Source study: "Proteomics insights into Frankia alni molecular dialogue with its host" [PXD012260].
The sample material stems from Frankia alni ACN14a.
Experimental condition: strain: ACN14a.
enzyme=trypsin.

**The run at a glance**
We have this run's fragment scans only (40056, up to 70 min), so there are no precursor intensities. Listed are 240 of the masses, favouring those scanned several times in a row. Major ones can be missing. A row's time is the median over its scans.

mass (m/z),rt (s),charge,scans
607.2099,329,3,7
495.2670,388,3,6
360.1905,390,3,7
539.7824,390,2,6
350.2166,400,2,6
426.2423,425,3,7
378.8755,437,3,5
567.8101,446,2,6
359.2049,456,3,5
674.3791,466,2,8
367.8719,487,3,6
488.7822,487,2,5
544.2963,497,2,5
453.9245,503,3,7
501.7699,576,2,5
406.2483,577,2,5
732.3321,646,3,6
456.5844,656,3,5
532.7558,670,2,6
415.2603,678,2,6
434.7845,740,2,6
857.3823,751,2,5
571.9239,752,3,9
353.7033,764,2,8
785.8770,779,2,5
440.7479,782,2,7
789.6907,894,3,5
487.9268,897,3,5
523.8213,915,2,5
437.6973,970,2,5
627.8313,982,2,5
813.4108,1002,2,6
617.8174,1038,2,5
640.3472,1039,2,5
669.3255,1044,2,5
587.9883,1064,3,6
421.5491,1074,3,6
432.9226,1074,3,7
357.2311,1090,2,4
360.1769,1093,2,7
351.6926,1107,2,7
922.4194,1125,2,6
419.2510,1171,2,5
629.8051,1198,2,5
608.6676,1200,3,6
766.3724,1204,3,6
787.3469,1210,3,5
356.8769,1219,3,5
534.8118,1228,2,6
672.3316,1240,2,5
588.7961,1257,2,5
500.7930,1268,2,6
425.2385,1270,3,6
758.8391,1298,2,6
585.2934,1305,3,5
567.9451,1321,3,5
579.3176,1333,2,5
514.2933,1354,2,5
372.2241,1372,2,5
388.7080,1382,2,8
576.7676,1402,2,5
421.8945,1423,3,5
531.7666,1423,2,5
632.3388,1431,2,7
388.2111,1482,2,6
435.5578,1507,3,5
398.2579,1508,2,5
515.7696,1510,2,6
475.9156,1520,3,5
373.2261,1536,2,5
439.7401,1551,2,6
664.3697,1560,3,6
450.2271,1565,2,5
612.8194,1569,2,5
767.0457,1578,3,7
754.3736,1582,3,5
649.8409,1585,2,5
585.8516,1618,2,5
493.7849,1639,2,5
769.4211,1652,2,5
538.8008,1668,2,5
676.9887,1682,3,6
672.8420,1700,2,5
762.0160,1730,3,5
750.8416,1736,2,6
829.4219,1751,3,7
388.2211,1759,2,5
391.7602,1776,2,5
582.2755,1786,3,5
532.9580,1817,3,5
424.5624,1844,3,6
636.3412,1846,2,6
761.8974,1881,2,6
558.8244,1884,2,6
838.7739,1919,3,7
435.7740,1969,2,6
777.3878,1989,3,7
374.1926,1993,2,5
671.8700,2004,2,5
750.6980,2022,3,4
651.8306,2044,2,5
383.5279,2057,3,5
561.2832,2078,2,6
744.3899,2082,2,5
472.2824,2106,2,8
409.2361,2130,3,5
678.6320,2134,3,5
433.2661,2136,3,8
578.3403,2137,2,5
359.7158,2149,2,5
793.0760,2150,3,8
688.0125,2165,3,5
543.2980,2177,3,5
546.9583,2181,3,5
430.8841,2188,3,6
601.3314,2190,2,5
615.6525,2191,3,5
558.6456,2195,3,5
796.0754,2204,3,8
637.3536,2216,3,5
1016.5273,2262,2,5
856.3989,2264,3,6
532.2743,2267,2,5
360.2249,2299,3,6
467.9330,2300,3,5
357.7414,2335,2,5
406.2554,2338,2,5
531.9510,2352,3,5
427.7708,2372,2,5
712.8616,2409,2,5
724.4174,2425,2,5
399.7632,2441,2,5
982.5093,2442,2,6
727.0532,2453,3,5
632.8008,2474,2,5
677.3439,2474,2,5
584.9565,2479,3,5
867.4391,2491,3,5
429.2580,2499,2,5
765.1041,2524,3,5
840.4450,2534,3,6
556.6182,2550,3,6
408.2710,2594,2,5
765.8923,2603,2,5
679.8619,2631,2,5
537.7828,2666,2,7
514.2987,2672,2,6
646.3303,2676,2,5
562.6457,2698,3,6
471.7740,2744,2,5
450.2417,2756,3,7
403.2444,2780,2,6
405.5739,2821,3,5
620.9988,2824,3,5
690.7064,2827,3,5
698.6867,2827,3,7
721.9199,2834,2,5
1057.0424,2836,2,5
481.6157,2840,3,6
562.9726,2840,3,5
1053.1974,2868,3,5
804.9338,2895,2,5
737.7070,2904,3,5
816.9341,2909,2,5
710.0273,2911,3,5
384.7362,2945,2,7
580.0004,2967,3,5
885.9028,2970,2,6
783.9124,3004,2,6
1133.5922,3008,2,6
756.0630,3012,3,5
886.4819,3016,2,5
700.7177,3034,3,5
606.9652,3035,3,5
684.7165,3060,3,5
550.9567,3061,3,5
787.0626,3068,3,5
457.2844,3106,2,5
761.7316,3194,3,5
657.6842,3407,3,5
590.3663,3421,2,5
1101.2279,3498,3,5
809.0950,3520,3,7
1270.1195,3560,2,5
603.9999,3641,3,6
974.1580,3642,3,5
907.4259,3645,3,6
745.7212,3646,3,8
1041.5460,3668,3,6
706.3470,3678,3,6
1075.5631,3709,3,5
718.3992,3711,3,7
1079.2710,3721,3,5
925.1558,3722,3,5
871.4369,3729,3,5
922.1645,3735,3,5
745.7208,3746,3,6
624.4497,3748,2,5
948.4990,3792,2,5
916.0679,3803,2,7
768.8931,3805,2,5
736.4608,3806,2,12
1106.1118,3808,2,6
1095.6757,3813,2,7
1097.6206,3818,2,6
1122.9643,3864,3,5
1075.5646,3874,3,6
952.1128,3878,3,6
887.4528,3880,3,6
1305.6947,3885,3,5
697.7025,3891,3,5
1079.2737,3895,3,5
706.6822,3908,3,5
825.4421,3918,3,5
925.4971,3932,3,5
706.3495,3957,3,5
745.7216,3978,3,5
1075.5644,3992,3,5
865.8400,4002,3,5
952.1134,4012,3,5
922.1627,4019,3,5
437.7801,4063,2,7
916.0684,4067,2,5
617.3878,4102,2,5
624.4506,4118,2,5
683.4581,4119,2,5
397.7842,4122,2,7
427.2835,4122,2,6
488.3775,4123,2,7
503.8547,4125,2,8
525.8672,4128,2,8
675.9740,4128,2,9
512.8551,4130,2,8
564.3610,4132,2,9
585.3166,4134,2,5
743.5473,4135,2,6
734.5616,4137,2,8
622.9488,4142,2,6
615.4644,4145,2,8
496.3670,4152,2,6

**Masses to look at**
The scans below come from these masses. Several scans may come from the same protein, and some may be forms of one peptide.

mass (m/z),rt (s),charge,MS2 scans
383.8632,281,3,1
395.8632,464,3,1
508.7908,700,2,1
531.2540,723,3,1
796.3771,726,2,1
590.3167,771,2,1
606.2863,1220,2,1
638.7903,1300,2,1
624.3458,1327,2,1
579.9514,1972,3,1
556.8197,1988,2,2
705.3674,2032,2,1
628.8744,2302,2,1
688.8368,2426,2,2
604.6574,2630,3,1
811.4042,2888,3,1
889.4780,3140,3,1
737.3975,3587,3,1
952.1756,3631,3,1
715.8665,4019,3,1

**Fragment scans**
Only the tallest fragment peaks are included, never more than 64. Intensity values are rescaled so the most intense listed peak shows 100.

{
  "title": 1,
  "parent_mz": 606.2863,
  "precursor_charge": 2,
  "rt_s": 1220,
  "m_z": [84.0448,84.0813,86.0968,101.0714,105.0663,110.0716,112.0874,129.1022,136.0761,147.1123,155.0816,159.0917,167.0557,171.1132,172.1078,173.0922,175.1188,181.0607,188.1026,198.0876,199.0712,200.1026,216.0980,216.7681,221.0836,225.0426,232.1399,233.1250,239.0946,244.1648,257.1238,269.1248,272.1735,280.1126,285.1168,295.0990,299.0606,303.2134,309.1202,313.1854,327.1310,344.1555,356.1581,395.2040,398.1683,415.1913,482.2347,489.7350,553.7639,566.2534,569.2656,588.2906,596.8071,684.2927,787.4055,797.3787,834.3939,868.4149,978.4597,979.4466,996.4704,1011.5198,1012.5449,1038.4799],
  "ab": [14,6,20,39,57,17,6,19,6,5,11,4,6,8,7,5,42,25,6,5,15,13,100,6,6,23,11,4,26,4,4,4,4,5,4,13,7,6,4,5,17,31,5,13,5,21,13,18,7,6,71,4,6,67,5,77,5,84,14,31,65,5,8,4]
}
Call: SQQALDSSYGR, probability 99%
Assigned peaks:
y1+ +R	175.1188
y2+ +G	232.1399
y3+ +Y	395.2040
y4+ +S	482.2347
y5+ +S	569.2656
y6+ +D	684.2927
y7+ +L	797.3787
y8+ +A	868.4149
y9+ +Q	996.4704
b2+ +SQ	216.0980
b3+ +Q	344.1555
b4+ +A	415.1913
y9-H2O+	978.4597
y9-NH3+	979.4466
y9-H2O++	489.7350
y10-H2O++	553.7639
b2-H2O+	198.0876
b2-NH3+	199.0712
b3-NH3+	327.1310
b4-NH3+	398.1683
a2+	188.1026
int QA-CO	172.1078
int QA	200.1026
int QQ	257.1238
int QAL	313.1854
immonium Q-NH3	84.0448
immonium L/I	86.0968
immonium Q	101.0714
immonium R-NH3	112.0874
immonium Y	136.0761

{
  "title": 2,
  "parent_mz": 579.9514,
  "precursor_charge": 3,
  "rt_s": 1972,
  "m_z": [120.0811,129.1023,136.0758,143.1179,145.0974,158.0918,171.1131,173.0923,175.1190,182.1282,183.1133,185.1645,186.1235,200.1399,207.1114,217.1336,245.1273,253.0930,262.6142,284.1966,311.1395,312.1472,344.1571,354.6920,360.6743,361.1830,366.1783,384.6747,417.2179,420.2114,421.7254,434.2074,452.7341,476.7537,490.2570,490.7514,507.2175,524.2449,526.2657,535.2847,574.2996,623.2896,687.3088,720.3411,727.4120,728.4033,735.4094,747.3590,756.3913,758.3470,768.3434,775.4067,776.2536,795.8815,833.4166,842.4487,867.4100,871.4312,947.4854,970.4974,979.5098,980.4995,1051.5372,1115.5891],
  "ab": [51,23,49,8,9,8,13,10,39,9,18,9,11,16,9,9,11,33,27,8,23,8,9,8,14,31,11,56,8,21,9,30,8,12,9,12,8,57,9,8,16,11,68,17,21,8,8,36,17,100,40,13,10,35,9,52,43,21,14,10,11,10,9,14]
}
Call: FPHRDDVIAYYGER, probability 99%
Assigned peaks:
y1+ +R	175.1190
y3+ +GE	361.1830
y4+ +Y	524.2449
y5+ +Y	687.3088
y5++	344.1571
y6+ +A	758.3470
y7+ +I	871.4312
y8+ +V	970.4974
y12++	747.3590
y13++ +P	795.8815
b2+ +FP	245.1273
b6+	768.3434
b6++	384.6747
b7+ +V	867.4100
b7++	434.2074
b8+ +I	980.4995
b8++	490.7514
b9+ +A	1051.5372
b9++	526.2657
y1-NH3+	158.0918
y4-NH3+	507.2175
a2+	217.1336
int VIA	284.1966
int PHRDDV	720.3411
immonium F	120.0811
immonium Y	136.0758

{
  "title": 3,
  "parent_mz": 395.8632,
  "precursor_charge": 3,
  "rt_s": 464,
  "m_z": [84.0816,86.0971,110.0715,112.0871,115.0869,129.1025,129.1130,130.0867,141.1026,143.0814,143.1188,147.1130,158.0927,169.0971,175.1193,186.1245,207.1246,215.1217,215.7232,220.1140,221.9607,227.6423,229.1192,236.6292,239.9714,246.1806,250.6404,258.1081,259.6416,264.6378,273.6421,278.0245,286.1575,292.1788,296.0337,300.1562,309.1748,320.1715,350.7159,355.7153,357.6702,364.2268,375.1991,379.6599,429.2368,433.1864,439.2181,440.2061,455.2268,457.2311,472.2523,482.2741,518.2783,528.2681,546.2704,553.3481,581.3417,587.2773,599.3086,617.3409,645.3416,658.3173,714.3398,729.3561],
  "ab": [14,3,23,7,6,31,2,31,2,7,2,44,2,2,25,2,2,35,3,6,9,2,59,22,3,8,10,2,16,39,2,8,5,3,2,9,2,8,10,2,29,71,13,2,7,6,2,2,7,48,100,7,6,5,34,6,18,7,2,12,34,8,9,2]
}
Call: RYHAADPAER, probability 99%
Assigned peaks:
y1+ +R	175.1193
y3+ +AE	375.1991
y4+ +P	472.2523
y4++	236.6292
y5+ +D	587.2773
y6+ +A	658.3173
y7+ +A	729.3561
b2+ +RY	320.1715
b3+ +H	457.2311
b3++	229.1192
b4+ +A	528.2681
b4++	264.6378
b5+ +A	599.3086
b5++	300.1562
b6+ +D	714.3398
b6++	357.6702
y1-NH3+	158.0927
y4-NH3+	455.2268
b3-H2O+	439.2181
b3-NH3+	440.2061
b3-H2O++	220.1140
a1+	129.1130
a2+	292.1788
a3+	429.2368
int AA-CO	115.0869
int PA-CO	141.1026
int AA	143.0814
int PA	169.0971
int AAD	258.1081
immonium H	110.0715
immonium R-NH3	112.0871

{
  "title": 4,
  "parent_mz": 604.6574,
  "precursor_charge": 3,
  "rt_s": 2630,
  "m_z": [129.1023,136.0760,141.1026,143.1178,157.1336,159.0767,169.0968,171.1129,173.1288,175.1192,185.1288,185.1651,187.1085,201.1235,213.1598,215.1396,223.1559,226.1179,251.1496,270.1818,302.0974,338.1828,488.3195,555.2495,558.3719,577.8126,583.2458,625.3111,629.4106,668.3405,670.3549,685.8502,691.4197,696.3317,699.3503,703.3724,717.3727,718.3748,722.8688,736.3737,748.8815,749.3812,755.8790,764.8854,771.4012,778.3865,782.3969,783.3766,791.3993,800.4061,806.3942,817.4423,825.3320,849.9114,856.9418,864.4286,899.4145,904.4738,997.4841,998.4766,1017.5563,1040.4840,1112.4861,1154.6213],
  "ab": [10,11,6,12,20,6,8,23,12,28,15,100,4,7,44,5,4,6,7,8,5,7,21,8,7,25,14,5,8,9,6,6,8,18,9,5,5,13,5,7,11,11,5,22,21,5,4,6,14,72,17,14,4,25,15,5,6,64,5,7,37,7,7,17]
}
Call: VLAGTSEHLSVDDVLTR, probability 99%
Assigned peaks:
y1+ +R	175.1192
y4+ +VLT	488.3195
y6+ +DD	718.3748
y7+ +V	817.4423
y8+ +S	904.4738
y9+ +L	1017.5563
y10+ +H	1154.6213
y10++	577.8126
y12++ +SE	685.8502
y13++ +T	736.3737
y14++ +G	764.8854
y15++ +A	800.4061
y16++ +L	856.9418
b2+ +VL	213.1598
y14-H2O++	755.8790
y15-H2O++	791.3993
a2+	185.1651
int LA-CO	157.1336
int GT	159.0767
int SV-H2O	169.0968
int LS-CO	173.1288
int LA	185.1288
int SV	187.1085
int LS	201.1235
int LT	215.1396
int HL-CO	223.1559
int HL	251.1496
int HLS	338.1828

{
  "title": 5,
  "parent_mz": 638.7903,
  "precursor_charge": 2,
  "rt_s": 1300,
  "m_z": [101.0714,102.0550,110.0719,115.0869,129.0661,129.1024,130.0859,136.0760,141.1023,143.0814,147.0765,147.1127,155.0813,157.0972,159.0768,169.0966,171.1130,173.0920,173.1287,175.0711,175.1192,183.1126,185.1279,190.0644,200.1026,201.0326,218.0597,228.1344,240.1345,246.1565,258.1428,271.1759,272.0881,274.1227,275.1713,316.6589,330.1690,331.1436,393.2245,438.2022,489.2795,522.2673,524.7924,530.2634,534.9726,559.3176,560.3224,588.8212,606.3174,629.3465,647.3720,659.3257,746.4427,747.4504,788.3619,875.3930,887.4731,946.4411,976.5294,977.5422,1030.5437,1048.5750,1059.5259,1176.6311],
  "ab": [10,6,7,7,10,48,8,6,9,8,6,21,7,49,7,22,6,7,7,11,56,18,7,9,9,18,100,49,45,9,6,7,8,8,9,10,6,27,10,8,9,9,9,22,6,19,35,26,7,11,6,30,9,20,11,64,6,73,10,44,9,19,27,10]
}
Call: GC(cam)LASEHEFAR, probability 99%
Assigned peaks:
y1+ +R	175.1192
y2+ +A	246.1565
y3+ +F	393.2245
y4+ +E	522.2673
y5+ +H	659.3257
y5++	330.1690
y6+ +E	788.3619
y7+ +S	875.3930
y7++	438.2022
y8+ +A	946.4411
y9+ +L	1059.5259
y9++	530.2634
b2+ +GC(cam)	218.0597
b3+ +L	331.1436
a2+	190.0644
immonium E	102.0550
immonium H	110.0719

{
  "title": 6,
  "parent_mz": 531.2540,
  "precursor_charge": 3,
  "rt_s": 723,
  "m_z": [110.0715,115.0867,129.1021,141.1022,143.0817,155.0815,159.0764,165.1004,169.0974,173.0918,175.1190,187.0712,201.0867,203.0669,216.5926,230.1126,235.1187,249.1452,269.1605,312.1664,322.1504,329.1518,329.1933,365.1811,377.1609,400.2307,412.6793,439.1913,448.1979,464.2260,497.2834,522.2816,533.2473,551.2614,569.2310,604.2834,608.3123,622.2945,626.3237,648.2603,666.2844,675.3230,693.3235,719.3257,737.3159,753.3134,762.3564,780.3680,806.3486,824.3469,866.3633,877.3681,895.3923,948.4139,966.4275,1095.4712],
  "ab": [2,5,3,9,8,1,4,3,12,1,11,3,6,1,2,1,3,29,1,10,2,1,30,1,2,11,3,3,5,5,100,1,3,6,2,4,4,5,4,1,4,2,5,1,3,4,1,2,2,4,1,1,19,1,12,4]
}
Call: AASPHSAASDAEPAPGR, probability 99%
Assigned peaks:
y1+ +R	175.1190
y3+ +PG	329.1933
y3++	165.1004
y4+ +A	400.2307
y5+ +P	497.2834
y5++	249.1452
y6+ +E	626.3237
b2+ +AA	143.0817
b3+ +S	230.1126
b5+ +PH	464.2260
b6+ +S	551.2614
b7+ +A	622.2945
b9+ +AS	780.3680
b10+ +D	895.3923
b10++	448.1979
b11+ +A	966.4275
b12+ +E	1095.4712
y3-NH3+	312.1664
y6-H2O+	608.3123
b6-H2O+	533.2473
b7-H2O+	604.2834
b8-H2O+	675.3230
b9-H2O+	762.3564
b10-H2O++	439.1913
b11-H2O+	948.4139
a2+	115.0867
int PA-CO	141.1022
int PG	155.0815
int AS	159.0764
int PA	169.0974
int AE-CO	173.0918
int DA	187.0712
int AE	201.0867
int SD	203.0669
int PH	235.1187
int SPH	322.1504
immonium H	110.0715

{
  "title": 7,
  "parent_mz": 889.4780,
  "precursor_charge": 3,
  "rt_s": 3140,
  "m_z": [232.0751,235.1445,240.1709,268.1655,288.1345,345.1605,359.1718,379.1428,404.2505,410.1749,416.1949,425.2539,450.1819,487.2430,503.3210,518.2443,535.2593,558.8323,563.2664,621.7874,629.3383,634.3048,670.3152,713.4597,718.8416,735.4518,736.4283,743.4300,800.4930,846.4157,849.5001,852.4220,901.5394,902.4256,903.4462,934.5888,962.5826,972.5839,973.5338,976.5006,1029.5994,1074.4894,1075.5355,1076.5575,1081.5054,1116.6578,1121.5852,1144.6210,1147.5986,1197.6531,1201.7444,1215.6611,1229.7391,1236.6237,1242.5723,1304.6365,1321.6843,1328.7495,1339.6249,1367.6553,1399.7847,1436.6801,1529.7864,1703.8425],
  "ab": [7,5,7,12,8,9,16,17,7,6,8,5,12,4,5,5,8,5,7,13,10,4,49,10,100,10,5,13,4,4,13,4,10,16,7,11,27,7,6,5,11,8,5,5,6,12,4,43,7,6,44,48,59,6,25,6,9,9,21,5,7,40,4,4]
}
Call: unknown
Some peaks fit a peptide that may have been co-isolated: AFC(cam)ALADGATSPIVSGIK (2+), giving b3+ 379.1428, y4+ 404.2505, b4+ 450.1819, y5+ 503.3210, b5+ 563.2664, b6+ 634.3048, y7+ 713.4597, y8+ 800.4930, y9+ 901.5394, y11+ 1029.5994, y12+ 1144.6210, y13+ 1215.6611, y14+ 1328.7495, y15+ 1399.7847

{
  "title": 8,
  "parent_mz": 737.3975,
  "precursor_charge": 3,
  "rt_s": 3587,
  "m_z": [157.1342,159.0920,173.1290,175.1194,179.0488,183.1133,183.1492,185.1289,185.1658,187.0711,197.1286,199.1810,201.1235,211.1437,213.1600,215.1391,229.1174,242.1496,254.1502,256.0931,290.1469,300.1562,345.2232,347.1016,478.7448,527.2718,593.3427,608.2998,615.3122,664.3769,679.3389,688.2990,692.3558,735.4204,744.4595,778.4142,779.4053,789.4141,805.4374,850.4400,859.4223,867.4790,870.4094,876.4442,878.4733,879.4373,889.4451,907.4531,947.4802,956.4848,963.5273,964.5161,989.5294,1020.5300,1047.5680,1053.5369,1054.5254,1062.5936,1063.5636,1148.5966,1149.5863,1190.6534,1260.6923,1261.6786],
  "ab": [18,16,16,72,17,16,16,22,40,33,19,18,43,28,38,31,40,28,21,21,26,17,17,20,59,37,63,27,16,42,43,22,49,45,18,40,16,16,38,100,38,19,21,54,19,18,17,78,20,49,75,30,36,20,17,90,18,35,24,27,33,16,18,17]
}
Call: EVHELAVELQVLDAAGFLTR, probability 99%
Assigned peaks:
y1+ +R	175.1194
y5+	593.3427
y6+ +A	664.3769
y7+ +A	735.4204
y8+ +D	850.4400
y9+ +L	963.5273
y10+ +V	1062.5936
y11+ +Q	1190.6534
b2+ +EV	229.1174
b5+ +HEL	608.2998
b6+ +A	679.3389
b7+ +V	778.4142
b8+ +E	907.4531
b9+ +L	1020.5300
b10+ +Q	1148.5966
b8-H2O+	889.4451
a2+	201.1235
int AVE	300.1562

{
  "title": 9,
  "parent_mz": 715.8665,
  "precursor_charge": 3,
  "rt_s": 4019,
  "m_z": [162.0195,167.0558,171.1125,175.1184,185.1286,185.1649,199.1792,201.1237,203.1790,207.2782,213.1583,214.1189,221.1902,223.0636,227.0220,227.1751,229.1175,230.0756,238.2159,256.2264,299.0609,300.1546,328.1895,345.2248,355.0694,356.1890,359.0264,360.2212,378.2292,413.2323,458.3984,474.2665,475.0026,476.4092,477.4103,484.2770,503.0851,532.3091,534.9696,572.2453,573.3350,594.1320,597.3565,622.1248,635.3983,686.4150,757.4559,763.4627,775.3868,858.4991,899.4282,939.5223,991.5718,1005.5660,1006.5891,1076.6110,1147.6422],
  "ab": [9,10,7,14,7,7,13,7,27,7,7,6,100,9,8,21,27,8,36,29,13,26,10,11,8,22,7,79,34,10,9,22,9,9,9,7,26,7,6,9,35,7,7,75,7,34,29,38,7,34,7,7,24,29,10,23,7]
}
Call: unidentified
Some peaks fit a peptide that may have been co-isolated: ILADLAVNDAAAFTALVEVAR (3+), giving y1+ 175.1184, b2+ 227.1751, y3+ 345.2248, y4+ 474.2665, y5+ 573.3350, b6+ 597.3565, y6+ 686.4150, y7+ 757.4559, y8+ 858.4991, y9+ 1005.5660, y10+ 1076.6110, y11+ 1147.6422

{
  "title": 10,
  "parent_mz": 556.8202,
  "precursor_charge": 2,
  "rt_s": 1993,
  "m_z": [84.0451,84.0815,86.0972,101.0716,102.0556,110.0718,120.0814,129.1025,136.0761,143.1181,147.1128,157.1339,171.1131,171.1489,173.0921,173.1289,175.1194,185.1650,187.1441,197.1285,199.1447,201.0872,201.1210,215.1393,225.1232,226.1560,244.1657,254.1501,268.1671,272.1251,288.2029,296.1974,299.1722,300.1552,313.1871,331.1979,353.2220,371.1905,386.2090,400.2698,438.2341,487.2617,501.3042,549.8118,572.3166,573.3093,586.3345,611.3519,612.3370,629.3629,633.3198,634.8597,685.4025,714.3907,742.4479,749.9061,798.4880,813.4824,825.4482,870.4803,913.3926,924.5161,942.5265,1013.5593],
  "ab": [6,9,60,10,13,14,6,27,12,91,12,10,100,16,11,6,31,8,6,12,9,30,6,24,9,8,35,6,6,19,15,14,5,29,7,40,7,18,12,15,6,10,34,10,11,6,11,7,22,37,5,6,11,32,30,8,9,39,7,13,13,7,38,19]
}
Call: VAEAIQGLSPK, probability 99%
Assigned peaks:
y1+ +K	147.1128
y2+ +P	244.1657
y3+ +S	331.1979
y5+ +GL	501.3042
y6+ +Q	629.3629
y7+ +I	742.4479
y8+ +A	813.4824
y9+ +E	942.5265
y10+ +A	1013.5593
b2+ +VA	171.1131
b3+ +E	300.1552
b4+ +A	371.1905
b6+ +IQ	612.3370
y1-H2O+	129.1025
y2-H2O+	226.1560
y3-H2O+	313.1871
y6-H2O+	611.3519
y9-H2O+	924.5161
a2+	143.1181
int AE-CO	173.0921
int AE	201.0872
int AEA	272.1251
int IQG	299.1722
immonium E-H2O	84.0451
immonium K-NH3	84.0815
immonium L/I	86.0972
immonium Q	101.0716
immonium E	102.0556
Probably co-isolated: ELGVGAVTGPGR (2+), giving y1+ 175.1194, y5+ 487.2617, y6+ 586.3345, y8+ 714.3907, y10+ 870.4803

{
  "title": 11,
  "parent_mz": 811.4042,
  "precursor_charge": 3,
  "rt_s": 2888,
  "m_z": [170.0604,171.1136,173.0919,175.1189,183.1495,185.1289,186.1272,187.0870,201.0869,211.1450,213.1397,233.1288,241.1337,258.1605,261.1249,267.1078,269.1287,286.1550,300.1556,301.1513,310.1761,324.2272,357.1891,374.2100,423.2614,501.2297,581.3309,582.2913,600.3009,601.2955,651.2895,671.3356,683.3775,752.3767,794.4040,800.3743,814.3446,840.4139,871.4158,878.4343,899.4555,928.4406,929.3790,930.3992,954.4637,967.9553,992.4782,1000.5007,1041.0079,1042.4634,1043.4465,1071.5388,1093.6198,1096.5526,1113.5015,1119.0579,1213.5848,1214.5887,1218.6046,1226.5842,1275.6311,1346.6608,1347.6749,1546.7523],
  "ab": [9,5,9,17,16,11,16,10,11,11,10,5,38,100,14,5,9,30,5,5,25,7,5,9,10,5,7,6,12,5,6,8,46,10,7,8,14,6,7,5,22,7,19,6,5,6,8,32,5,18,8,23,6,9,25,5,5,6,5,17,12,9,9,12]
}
Call: no reliable match

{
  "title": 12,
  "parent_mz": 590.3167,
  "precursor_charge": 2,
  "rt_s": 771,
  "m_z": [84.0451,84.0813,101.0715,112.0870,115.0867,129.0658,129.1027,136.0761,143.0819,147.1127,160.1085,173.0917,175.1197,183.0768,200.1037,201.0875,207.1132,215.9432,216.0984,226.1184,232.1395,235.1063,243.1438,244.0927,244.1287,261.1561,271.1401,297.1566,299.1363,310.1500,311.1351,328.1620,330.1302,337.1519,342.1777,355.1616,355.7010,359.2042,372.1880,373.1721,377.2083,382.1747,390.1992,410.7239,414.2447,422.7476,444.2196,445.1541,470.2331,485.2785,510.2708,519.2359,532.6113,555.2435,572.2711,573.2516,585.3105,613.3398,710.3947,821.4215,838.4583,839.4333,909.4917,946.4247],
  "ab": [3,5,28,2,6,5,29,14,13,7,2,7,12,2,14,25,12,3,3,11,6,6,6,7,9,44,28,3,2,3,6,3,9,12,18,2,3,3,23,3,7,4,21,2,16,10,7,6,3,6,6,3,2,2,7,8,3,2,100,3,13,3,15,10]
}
Call: AAQAQPQAPAAR, probability 99%
Assigned peaks:
y1+ +R	175.1197
y4+ +PAA	414.2447
y5+ +A	485.2785
y6+ +Q	613.3398
y7+ +P	710.3947
y7++	355.7010
y8+ +Q	838.4583
y9+ +A	909.4917
b2+ +AA	143.0819
b3+ +Q	271.1401
b4+ +A	342.1777
b5+ +Q	470.2331
y8-NH3+	821.4215
a2+	115.0867
a3+	243.1438
int AQP	297.1566
int QAQ	328.1620
immonium Q-NH3	84.0451
immonium Q	101.0715
immonium R-NH3	112.0870

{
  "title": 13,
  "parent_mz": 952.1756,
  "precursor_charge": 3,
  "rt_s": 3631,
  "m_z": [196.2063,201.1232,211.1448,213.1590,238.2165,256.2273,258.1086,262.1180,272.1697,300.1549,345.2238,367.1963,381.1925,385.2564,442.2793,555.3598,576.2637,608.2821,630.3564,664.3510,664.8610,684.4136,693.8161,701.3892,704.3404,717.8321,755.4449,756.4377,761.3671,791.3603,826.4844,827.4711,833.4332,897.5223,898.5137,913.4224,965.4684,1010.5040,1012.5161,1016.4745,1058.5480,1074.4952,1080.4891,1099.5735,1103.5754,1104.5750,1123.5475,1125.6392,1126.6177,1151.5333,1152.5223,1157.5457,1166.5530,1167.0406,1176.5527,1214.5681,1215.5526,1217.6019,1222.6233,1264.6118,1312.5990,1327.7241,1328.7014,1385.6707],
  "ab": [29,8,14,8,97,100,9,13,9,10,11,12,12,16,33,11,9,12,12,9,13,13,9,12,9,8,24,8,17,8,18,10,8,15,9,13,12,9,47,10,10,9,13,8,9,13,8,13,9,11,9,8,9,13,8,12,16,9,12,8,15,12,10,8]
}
Call: no peptide assigned

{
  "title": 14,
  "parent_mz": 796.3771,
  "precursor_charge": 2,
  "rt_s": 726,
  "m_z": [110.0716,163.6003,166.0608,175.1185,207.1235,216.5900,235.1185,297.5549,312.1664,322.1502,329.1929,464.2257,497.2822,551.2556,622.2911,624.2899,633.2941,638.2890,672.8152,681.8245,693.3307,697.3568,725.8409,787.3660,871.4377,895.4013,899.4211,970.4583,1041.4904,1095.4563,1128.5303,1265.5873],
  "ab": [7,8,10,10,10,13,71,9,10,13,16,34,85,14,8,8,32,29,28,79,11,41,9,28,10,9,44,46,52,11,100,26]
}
Same neutral mass as scan 6, at another charge and at about the same time. Recurring here: that scan's b5+, b6+, b7+, b10+, b12+, y1+, y3+ and y5+.
Call: AASPHSAASDAEPAPGR, probability 99%
Assigned peaks:
y1+ +R	175.1185
y3+ +PG	329.1929
y5+ +PA	497.2822
y7+ +AE	697.3568
y9+ +SD	899.4211
y10+ +A	970.4583
y11+ +A	1041.4904
y12+ +S	1128.5303
y13+ +H	1265.5873
y13++	633.2941
y14++ +P	681.8245
b5+	464.2257
b6+ +S	551.2556
b7+ +A	622.2911
b8+ +A	693.3307
b10+ +SD	895.4013
b12+ +AE	1095.4563
y3-NH3+	312.1664
y13-H2O++	624.2899
y14-H2O++	672.8152
parent-H2O++	787.3660
int PH-CO	207.1235
int PH	235.1185
int SPH	322.1502
immonium H	110.0716

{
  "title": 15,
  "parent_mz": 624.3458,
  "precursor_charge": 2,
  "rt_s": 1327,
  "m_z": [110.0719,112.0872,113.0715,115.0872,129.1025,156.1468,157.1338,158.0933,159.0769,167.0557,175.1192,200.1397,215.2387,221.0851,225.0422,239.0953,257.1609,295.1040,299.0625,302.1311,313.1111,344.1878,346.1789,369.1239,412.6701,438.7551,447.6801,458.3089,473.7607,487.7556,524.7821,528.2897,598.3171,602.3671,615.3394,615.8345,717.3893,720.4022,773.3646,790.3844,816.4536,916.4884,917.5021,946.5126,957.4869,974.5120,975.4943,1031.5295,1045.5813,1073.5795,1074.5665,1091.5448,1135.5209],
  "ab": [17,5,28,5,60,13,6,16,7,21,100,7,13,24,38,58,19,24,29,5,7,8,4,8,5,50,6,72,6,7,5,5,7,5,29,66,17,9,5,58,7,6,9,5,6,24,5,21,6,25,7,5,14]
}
Call: AKGDRFDAIVR, probability 99%
Assigned peaks:
y1+ +R	175.1192
y4+ +AIV	458.3089
y6+ +FD	720.4022
y7++ +R	438.7551
y9++ +GD	524.7821
b2+ +AK	200.1397
b3+ +G	257.1609
b5+ +DR	528.2897
b7+ +FD	790.3844
b9+ +AI	974.5120
b9++	487.7556
b10+ +V	1073.5795
y1-NH3+	158.0933
y9-NH3+	1031.5295
b7-NH3+	773.3646
b9-NH3+	957.4869
a9+	946.5126
a10+	1045.5813
parent-H2O++	615.3394
parent-NH3++	615.8345
immonium R-NH3	112.0872

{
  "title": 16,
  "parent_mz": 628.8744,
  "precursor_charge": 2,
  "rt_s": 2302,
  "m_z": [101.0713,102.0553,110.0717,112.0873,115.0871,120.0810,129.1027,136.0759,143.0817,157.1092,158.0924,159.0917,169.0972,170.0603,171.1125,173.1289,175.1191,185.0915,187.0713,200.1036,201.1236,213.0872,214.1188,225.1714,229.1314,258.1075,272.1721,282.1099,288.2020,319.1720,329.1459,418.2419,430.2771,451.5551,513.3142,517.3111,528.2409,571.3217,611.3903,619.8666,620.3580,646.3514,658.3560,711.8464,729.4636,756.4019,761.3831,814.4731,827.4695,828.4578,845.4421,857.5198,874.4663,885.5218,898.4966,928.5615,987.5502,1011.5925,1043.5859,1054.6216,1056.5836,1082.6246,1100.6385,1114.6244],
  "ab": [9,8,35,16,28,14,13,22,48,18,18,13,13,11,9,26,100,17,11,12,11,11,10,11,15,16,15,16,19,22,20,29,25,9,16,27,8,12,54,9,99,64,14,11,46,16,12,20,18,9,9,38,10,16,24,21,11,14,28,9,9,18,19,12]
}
Call: RLLLDSEALAR, probability 90%
Assigned peaks:
y1+ +R	175.1191
y4+ +ALA	430.2771
y6+ +SE	646.3514
y7+ +D	761.3831
y8+ +L	874.4663
y9+ +L	987.5502
y10+ +L	1100.6385
b5+	611.3903
b7+ +SE	827.4695
b8+ +A	898.4966
b9+ +L	1011.5925
b10+ +A	1082.6246
y1-H2O+	157.1092
y1-NH3+	158.0924
y2-NH3+	229.1314
parent-H2O++	619.8666
parent-NH3++	620.3580
immonium E	102.0553
immonium R-NH3	112.0873
Probably co-isolated: AAADAQVLVVGSR (2+), giving b2+ 143.0817, b3+ 214.1188, y3+ 319.1720, b4+ 329.1459, y4+ 418.2419, y5+ 517.3111, b6+ 528.2409, y7+ 729.4636, y8+ 857.5198, y9+ 928.5615, y10+ 1043.5859, y11+ 1114.6244

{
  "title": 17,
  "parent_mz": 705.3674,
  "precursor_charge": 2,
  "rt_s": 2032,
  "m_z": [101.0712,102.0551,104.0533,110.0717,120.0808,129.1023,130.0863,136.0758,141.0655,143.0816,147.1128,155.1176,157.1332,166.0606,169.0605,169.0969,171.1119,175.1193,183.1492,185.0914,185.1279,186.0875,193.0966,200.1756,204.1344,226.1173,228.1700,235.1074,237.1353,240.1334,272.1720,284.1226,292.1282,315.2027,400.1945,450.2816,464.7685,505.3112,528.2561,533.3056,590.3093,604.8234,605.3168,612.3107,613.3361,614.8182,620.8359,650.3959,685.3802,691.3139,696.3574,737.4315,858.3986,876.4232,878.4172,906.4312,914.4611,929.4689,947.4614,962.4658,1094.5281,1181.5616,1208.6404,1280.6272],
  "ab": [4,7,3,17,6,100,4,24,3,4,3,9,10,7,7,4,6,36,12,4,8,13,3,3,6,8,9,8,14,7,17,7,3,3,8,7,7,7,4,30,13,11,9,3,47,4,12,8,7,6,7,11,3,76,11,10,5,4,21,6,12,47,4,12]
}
Call: KVSFAPMDTAVSR with an M+1 precursor, probability 99%
Assigned peaks:
y1+ +R	175.1193
y9+	947.4614
y10+ +F	1094.5281
y11+ +S	1181.5616
y12+ +V	1280.6272
b2+ +KV	228.1700
b3+ +S	315.2027
b5+ +FA	533.3056
b8+ +PMD	876.4232
b6-NH3+	613.3361
a2+	200.1756
a5+	505.3112
parent-NH3++	696.3574
int AP	169.0969
int AV	171.1119
int SF	235.1074
immonium M	104.0533
immonium F	120.0808

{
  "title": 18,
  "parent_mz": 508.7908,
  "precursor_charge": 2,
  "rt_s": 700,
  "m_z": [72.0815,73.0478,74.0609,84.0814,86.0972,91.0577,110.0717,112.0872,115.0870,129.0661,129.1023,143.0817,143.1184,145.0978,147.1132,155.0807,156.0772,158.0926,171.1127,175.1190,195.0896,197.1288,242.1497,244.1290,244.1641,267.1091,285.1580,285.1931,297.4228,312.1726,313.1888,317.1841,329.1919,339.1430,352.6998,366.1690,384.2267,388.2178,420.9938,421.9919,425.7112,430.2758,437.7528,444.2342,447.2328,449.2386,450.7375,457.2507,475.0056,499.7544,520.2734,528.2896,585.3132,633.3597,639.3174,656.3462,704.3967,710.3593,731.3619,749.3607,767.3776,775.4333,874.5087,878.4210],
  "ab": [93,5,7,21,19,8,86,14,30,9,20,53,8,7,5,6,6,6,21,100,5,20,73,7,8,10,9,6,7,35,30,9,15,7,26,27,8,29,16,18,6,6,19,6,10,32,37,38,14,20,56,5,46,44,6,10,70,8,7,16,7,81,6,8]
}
Call: AAVAALAHHR, probability 99%
Assigned peaks:
y1+ +R	175.1190
y2+ +H	312.1726
y3+ +H	449.2386
y4+ +A	520.2734
y5+ +L	633.3597
y5++	317.1841
y6+ +A	704.3967
y6++	352.6998
y7+ +A	775.4333
y7++	388.2178
y8+ +V	874.5087
y8++	437.7528
b2+ +AA	143.0817
b3+ +V	242.1497
b4+ +A	313.1888
b5+ +A	384.2267
y1-NH3+	158.0926
a2+	115.0870
a4+	285.1931
int AV-CO	143.1184
int AV	171.1127
immonium V	72.0815
immonium L/I	86.0972
immonium H	110.0717
immonium R-NH3	112.0872

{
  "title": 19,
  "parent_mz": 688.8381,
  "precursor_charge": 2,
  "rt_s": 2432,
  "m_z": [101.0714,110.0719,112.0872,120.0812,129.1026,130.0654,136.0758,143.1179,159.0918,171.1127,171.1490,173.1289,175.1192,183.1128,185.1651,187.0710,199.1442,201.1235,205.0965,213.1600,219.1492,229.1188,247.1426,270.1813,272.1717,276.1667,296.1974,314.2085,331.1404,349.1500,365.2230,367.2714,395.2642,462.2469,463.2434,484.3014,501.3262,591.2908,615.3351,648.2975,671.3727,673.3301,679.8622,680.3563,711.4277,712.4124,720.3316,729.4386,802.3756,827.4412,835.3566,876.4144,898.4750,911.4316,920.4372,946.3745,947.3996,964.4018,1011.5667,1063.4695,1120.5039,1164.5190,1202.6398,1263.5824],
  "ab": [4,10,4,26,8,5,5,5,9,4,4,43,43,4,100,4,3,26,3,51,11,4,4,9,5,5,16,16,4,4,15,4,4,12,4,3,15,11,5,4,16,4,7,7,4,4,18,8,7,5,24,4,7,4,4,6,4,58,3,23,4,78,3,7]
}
Call: IVTVEDEEWTR, probability 99%
Assigned peaks:
y1+ +R	175.1192
y2+ +T	276.1667
y3+ +W	462.2469
y4+ +E	591.2908
y5+ +E	720.3316
y6+ +D	835.3566
y7+ +E	964.4018
y8+ +V	1063.4695
y9+ +T	1164.5190
y10+ +V	1263.5824
b2+ +IV	213.1600
b3+ +T	314.2085
b3-H2O+	296.1974
b4-H2O+	395.2642
a2+	185.1651
int VT-CO	173.1289
int VT-H2O	183.1128
int VT	201.1235
int VE	229.1188
immonium R-NH3	112.0872
immonium W	159.0918

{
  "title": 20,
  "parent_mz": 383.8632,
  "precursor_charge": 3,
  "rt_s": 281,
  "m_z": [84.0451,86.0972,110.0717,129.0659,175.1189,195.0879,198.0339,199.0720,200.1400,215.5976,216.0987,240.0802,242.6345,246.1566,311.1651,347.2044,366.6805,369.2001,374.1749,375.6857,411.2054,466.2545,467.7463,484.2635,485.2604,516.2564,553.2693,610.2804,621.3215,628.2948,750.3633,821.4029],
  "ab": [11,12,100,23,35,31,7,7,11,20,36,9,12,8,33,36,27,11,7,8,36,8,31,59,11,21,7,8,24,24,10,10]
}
Call: TNLAEHHTAR, probability 99%
Assigned peaks:
y1+ +R	175.1189
y2+ +A	246.1566
y3+ +T	347.2044
y4+ +H	484.2635
y4++	242.6345
y5+ +H	621.3215
y5++	311.1651
y6+ +E	750.3633
y6++	375.6857
y7+ +A	821.4029
y7++	411.2054
y8++ +L	467.7463
b2+ +TN	216.0987
y4-H2O+	466.2545
y6-H2O++	366.6805
y9-NH3++	516.2564
b2-NH3+	199.0720
immonium E-H2O	84.0451
immonium L/I	86.0972
immonium H	110.0717

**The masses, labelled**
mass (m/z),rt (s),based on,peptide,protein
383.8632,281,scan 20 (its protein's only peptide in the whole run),TNLAEHHTAR,Methyltransferase (Q0RJN4) (rests on one peptide)
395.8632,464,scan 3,RYHAADPAER,prpD
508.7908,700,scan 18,AAVAALAHHR,Uncharacterized protein (Q0RSY8)
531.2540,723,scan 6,AASPHSAASDAEPAPGR,Uncharacterized protein (Q0RSA8)
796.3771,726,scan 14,AASPHSAASDAEPAPGR,Uncharacterized protein (Q0RSA8)
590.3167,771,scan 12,AAQAQPQAPAAR,Uncharacterized protein (Q0RSA8)
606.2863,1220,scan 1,SQQALDSSYGR,Transcriptional regulator of the TetR family (Q0RIZ3)
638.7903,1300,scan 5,GC(cam)LASEHEFAR,Transcriptional regulator of the TetR family (Q0RIZ3)
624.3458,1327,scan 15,AKGDRFDAIVR,Aminoglycoside phosphotransferase domain-containing protein (Q0RLR9)
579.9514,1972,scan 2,FPHRDDVIAYYGER,Aminoglycoside phosphotransferase domain-containing protein (Q0RLR9)
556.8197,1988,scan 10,VAEAIQGLSPK,Aminoglycoside phosphotransferase domain-containing protein (Q0RLR9)
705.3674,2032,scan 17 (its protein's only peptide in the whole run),KVSFAPMDTAVSR with an M+1 precursor,YbaK/aminoacyl-tRNA synthetase-associated domain-containing protein (Q0RC21) (rests on one peptide)
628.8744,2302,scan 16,RLLLDSEALAR,Aminoglycoside phosphotransferase domain-containing protein (Q0RLR9)
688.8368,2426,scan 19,IVTVEDEEWTR,prpD
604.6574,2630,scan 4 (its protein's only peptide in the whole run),VLAGTSEHLSVDDVLTR,Iron uptake regulatory protein (Q0RM10) (rests on one peptide)
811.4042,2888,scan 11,unlabelled,-
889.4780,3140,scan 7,unlabelled,-
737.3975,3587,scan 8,EVHELAVELQVLDAAGFLTR,Uncharacterized protein (Q0RSY8)
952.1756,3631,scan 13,unlabelled,-
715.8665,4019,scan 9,unlabelled,-

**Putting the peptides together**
- Scans 1 and 5: 2 peptides of Transcriptional regulator of the TetR family (FRAAL3879, Q0RIZ3). These scans cover residues 118-128 and 159-169 of its 233 residues.
- Scans 2, 10, 15 and 16: 4 peptides of Aminoglycoside phosphotransferase domain-containing protein (FRAAL2891, Q0RLR9). These scans cover residues 263-276 and 303-335 of its 338 residues.
- Scans 3 and 19: 2 peptides of 2-methylcitrate dehydratase 2 (prpD, Q0RFS8). These scans cover residues 375-395 of its 488 residues.
- Scans 6, 12 and 14: 2 peptides of Uncharacterized protein (FRAAL0890, Q0RSA8). These scans cover residues 1103-1119 and 1179-1190 of its 1665 residues.
- Scans 8 and 18: 2 peptides of Uncharacterized protein (FRAAL0642, Q0RSY8). These scans cover residues 89-98 and 103-122 of its 127 residues.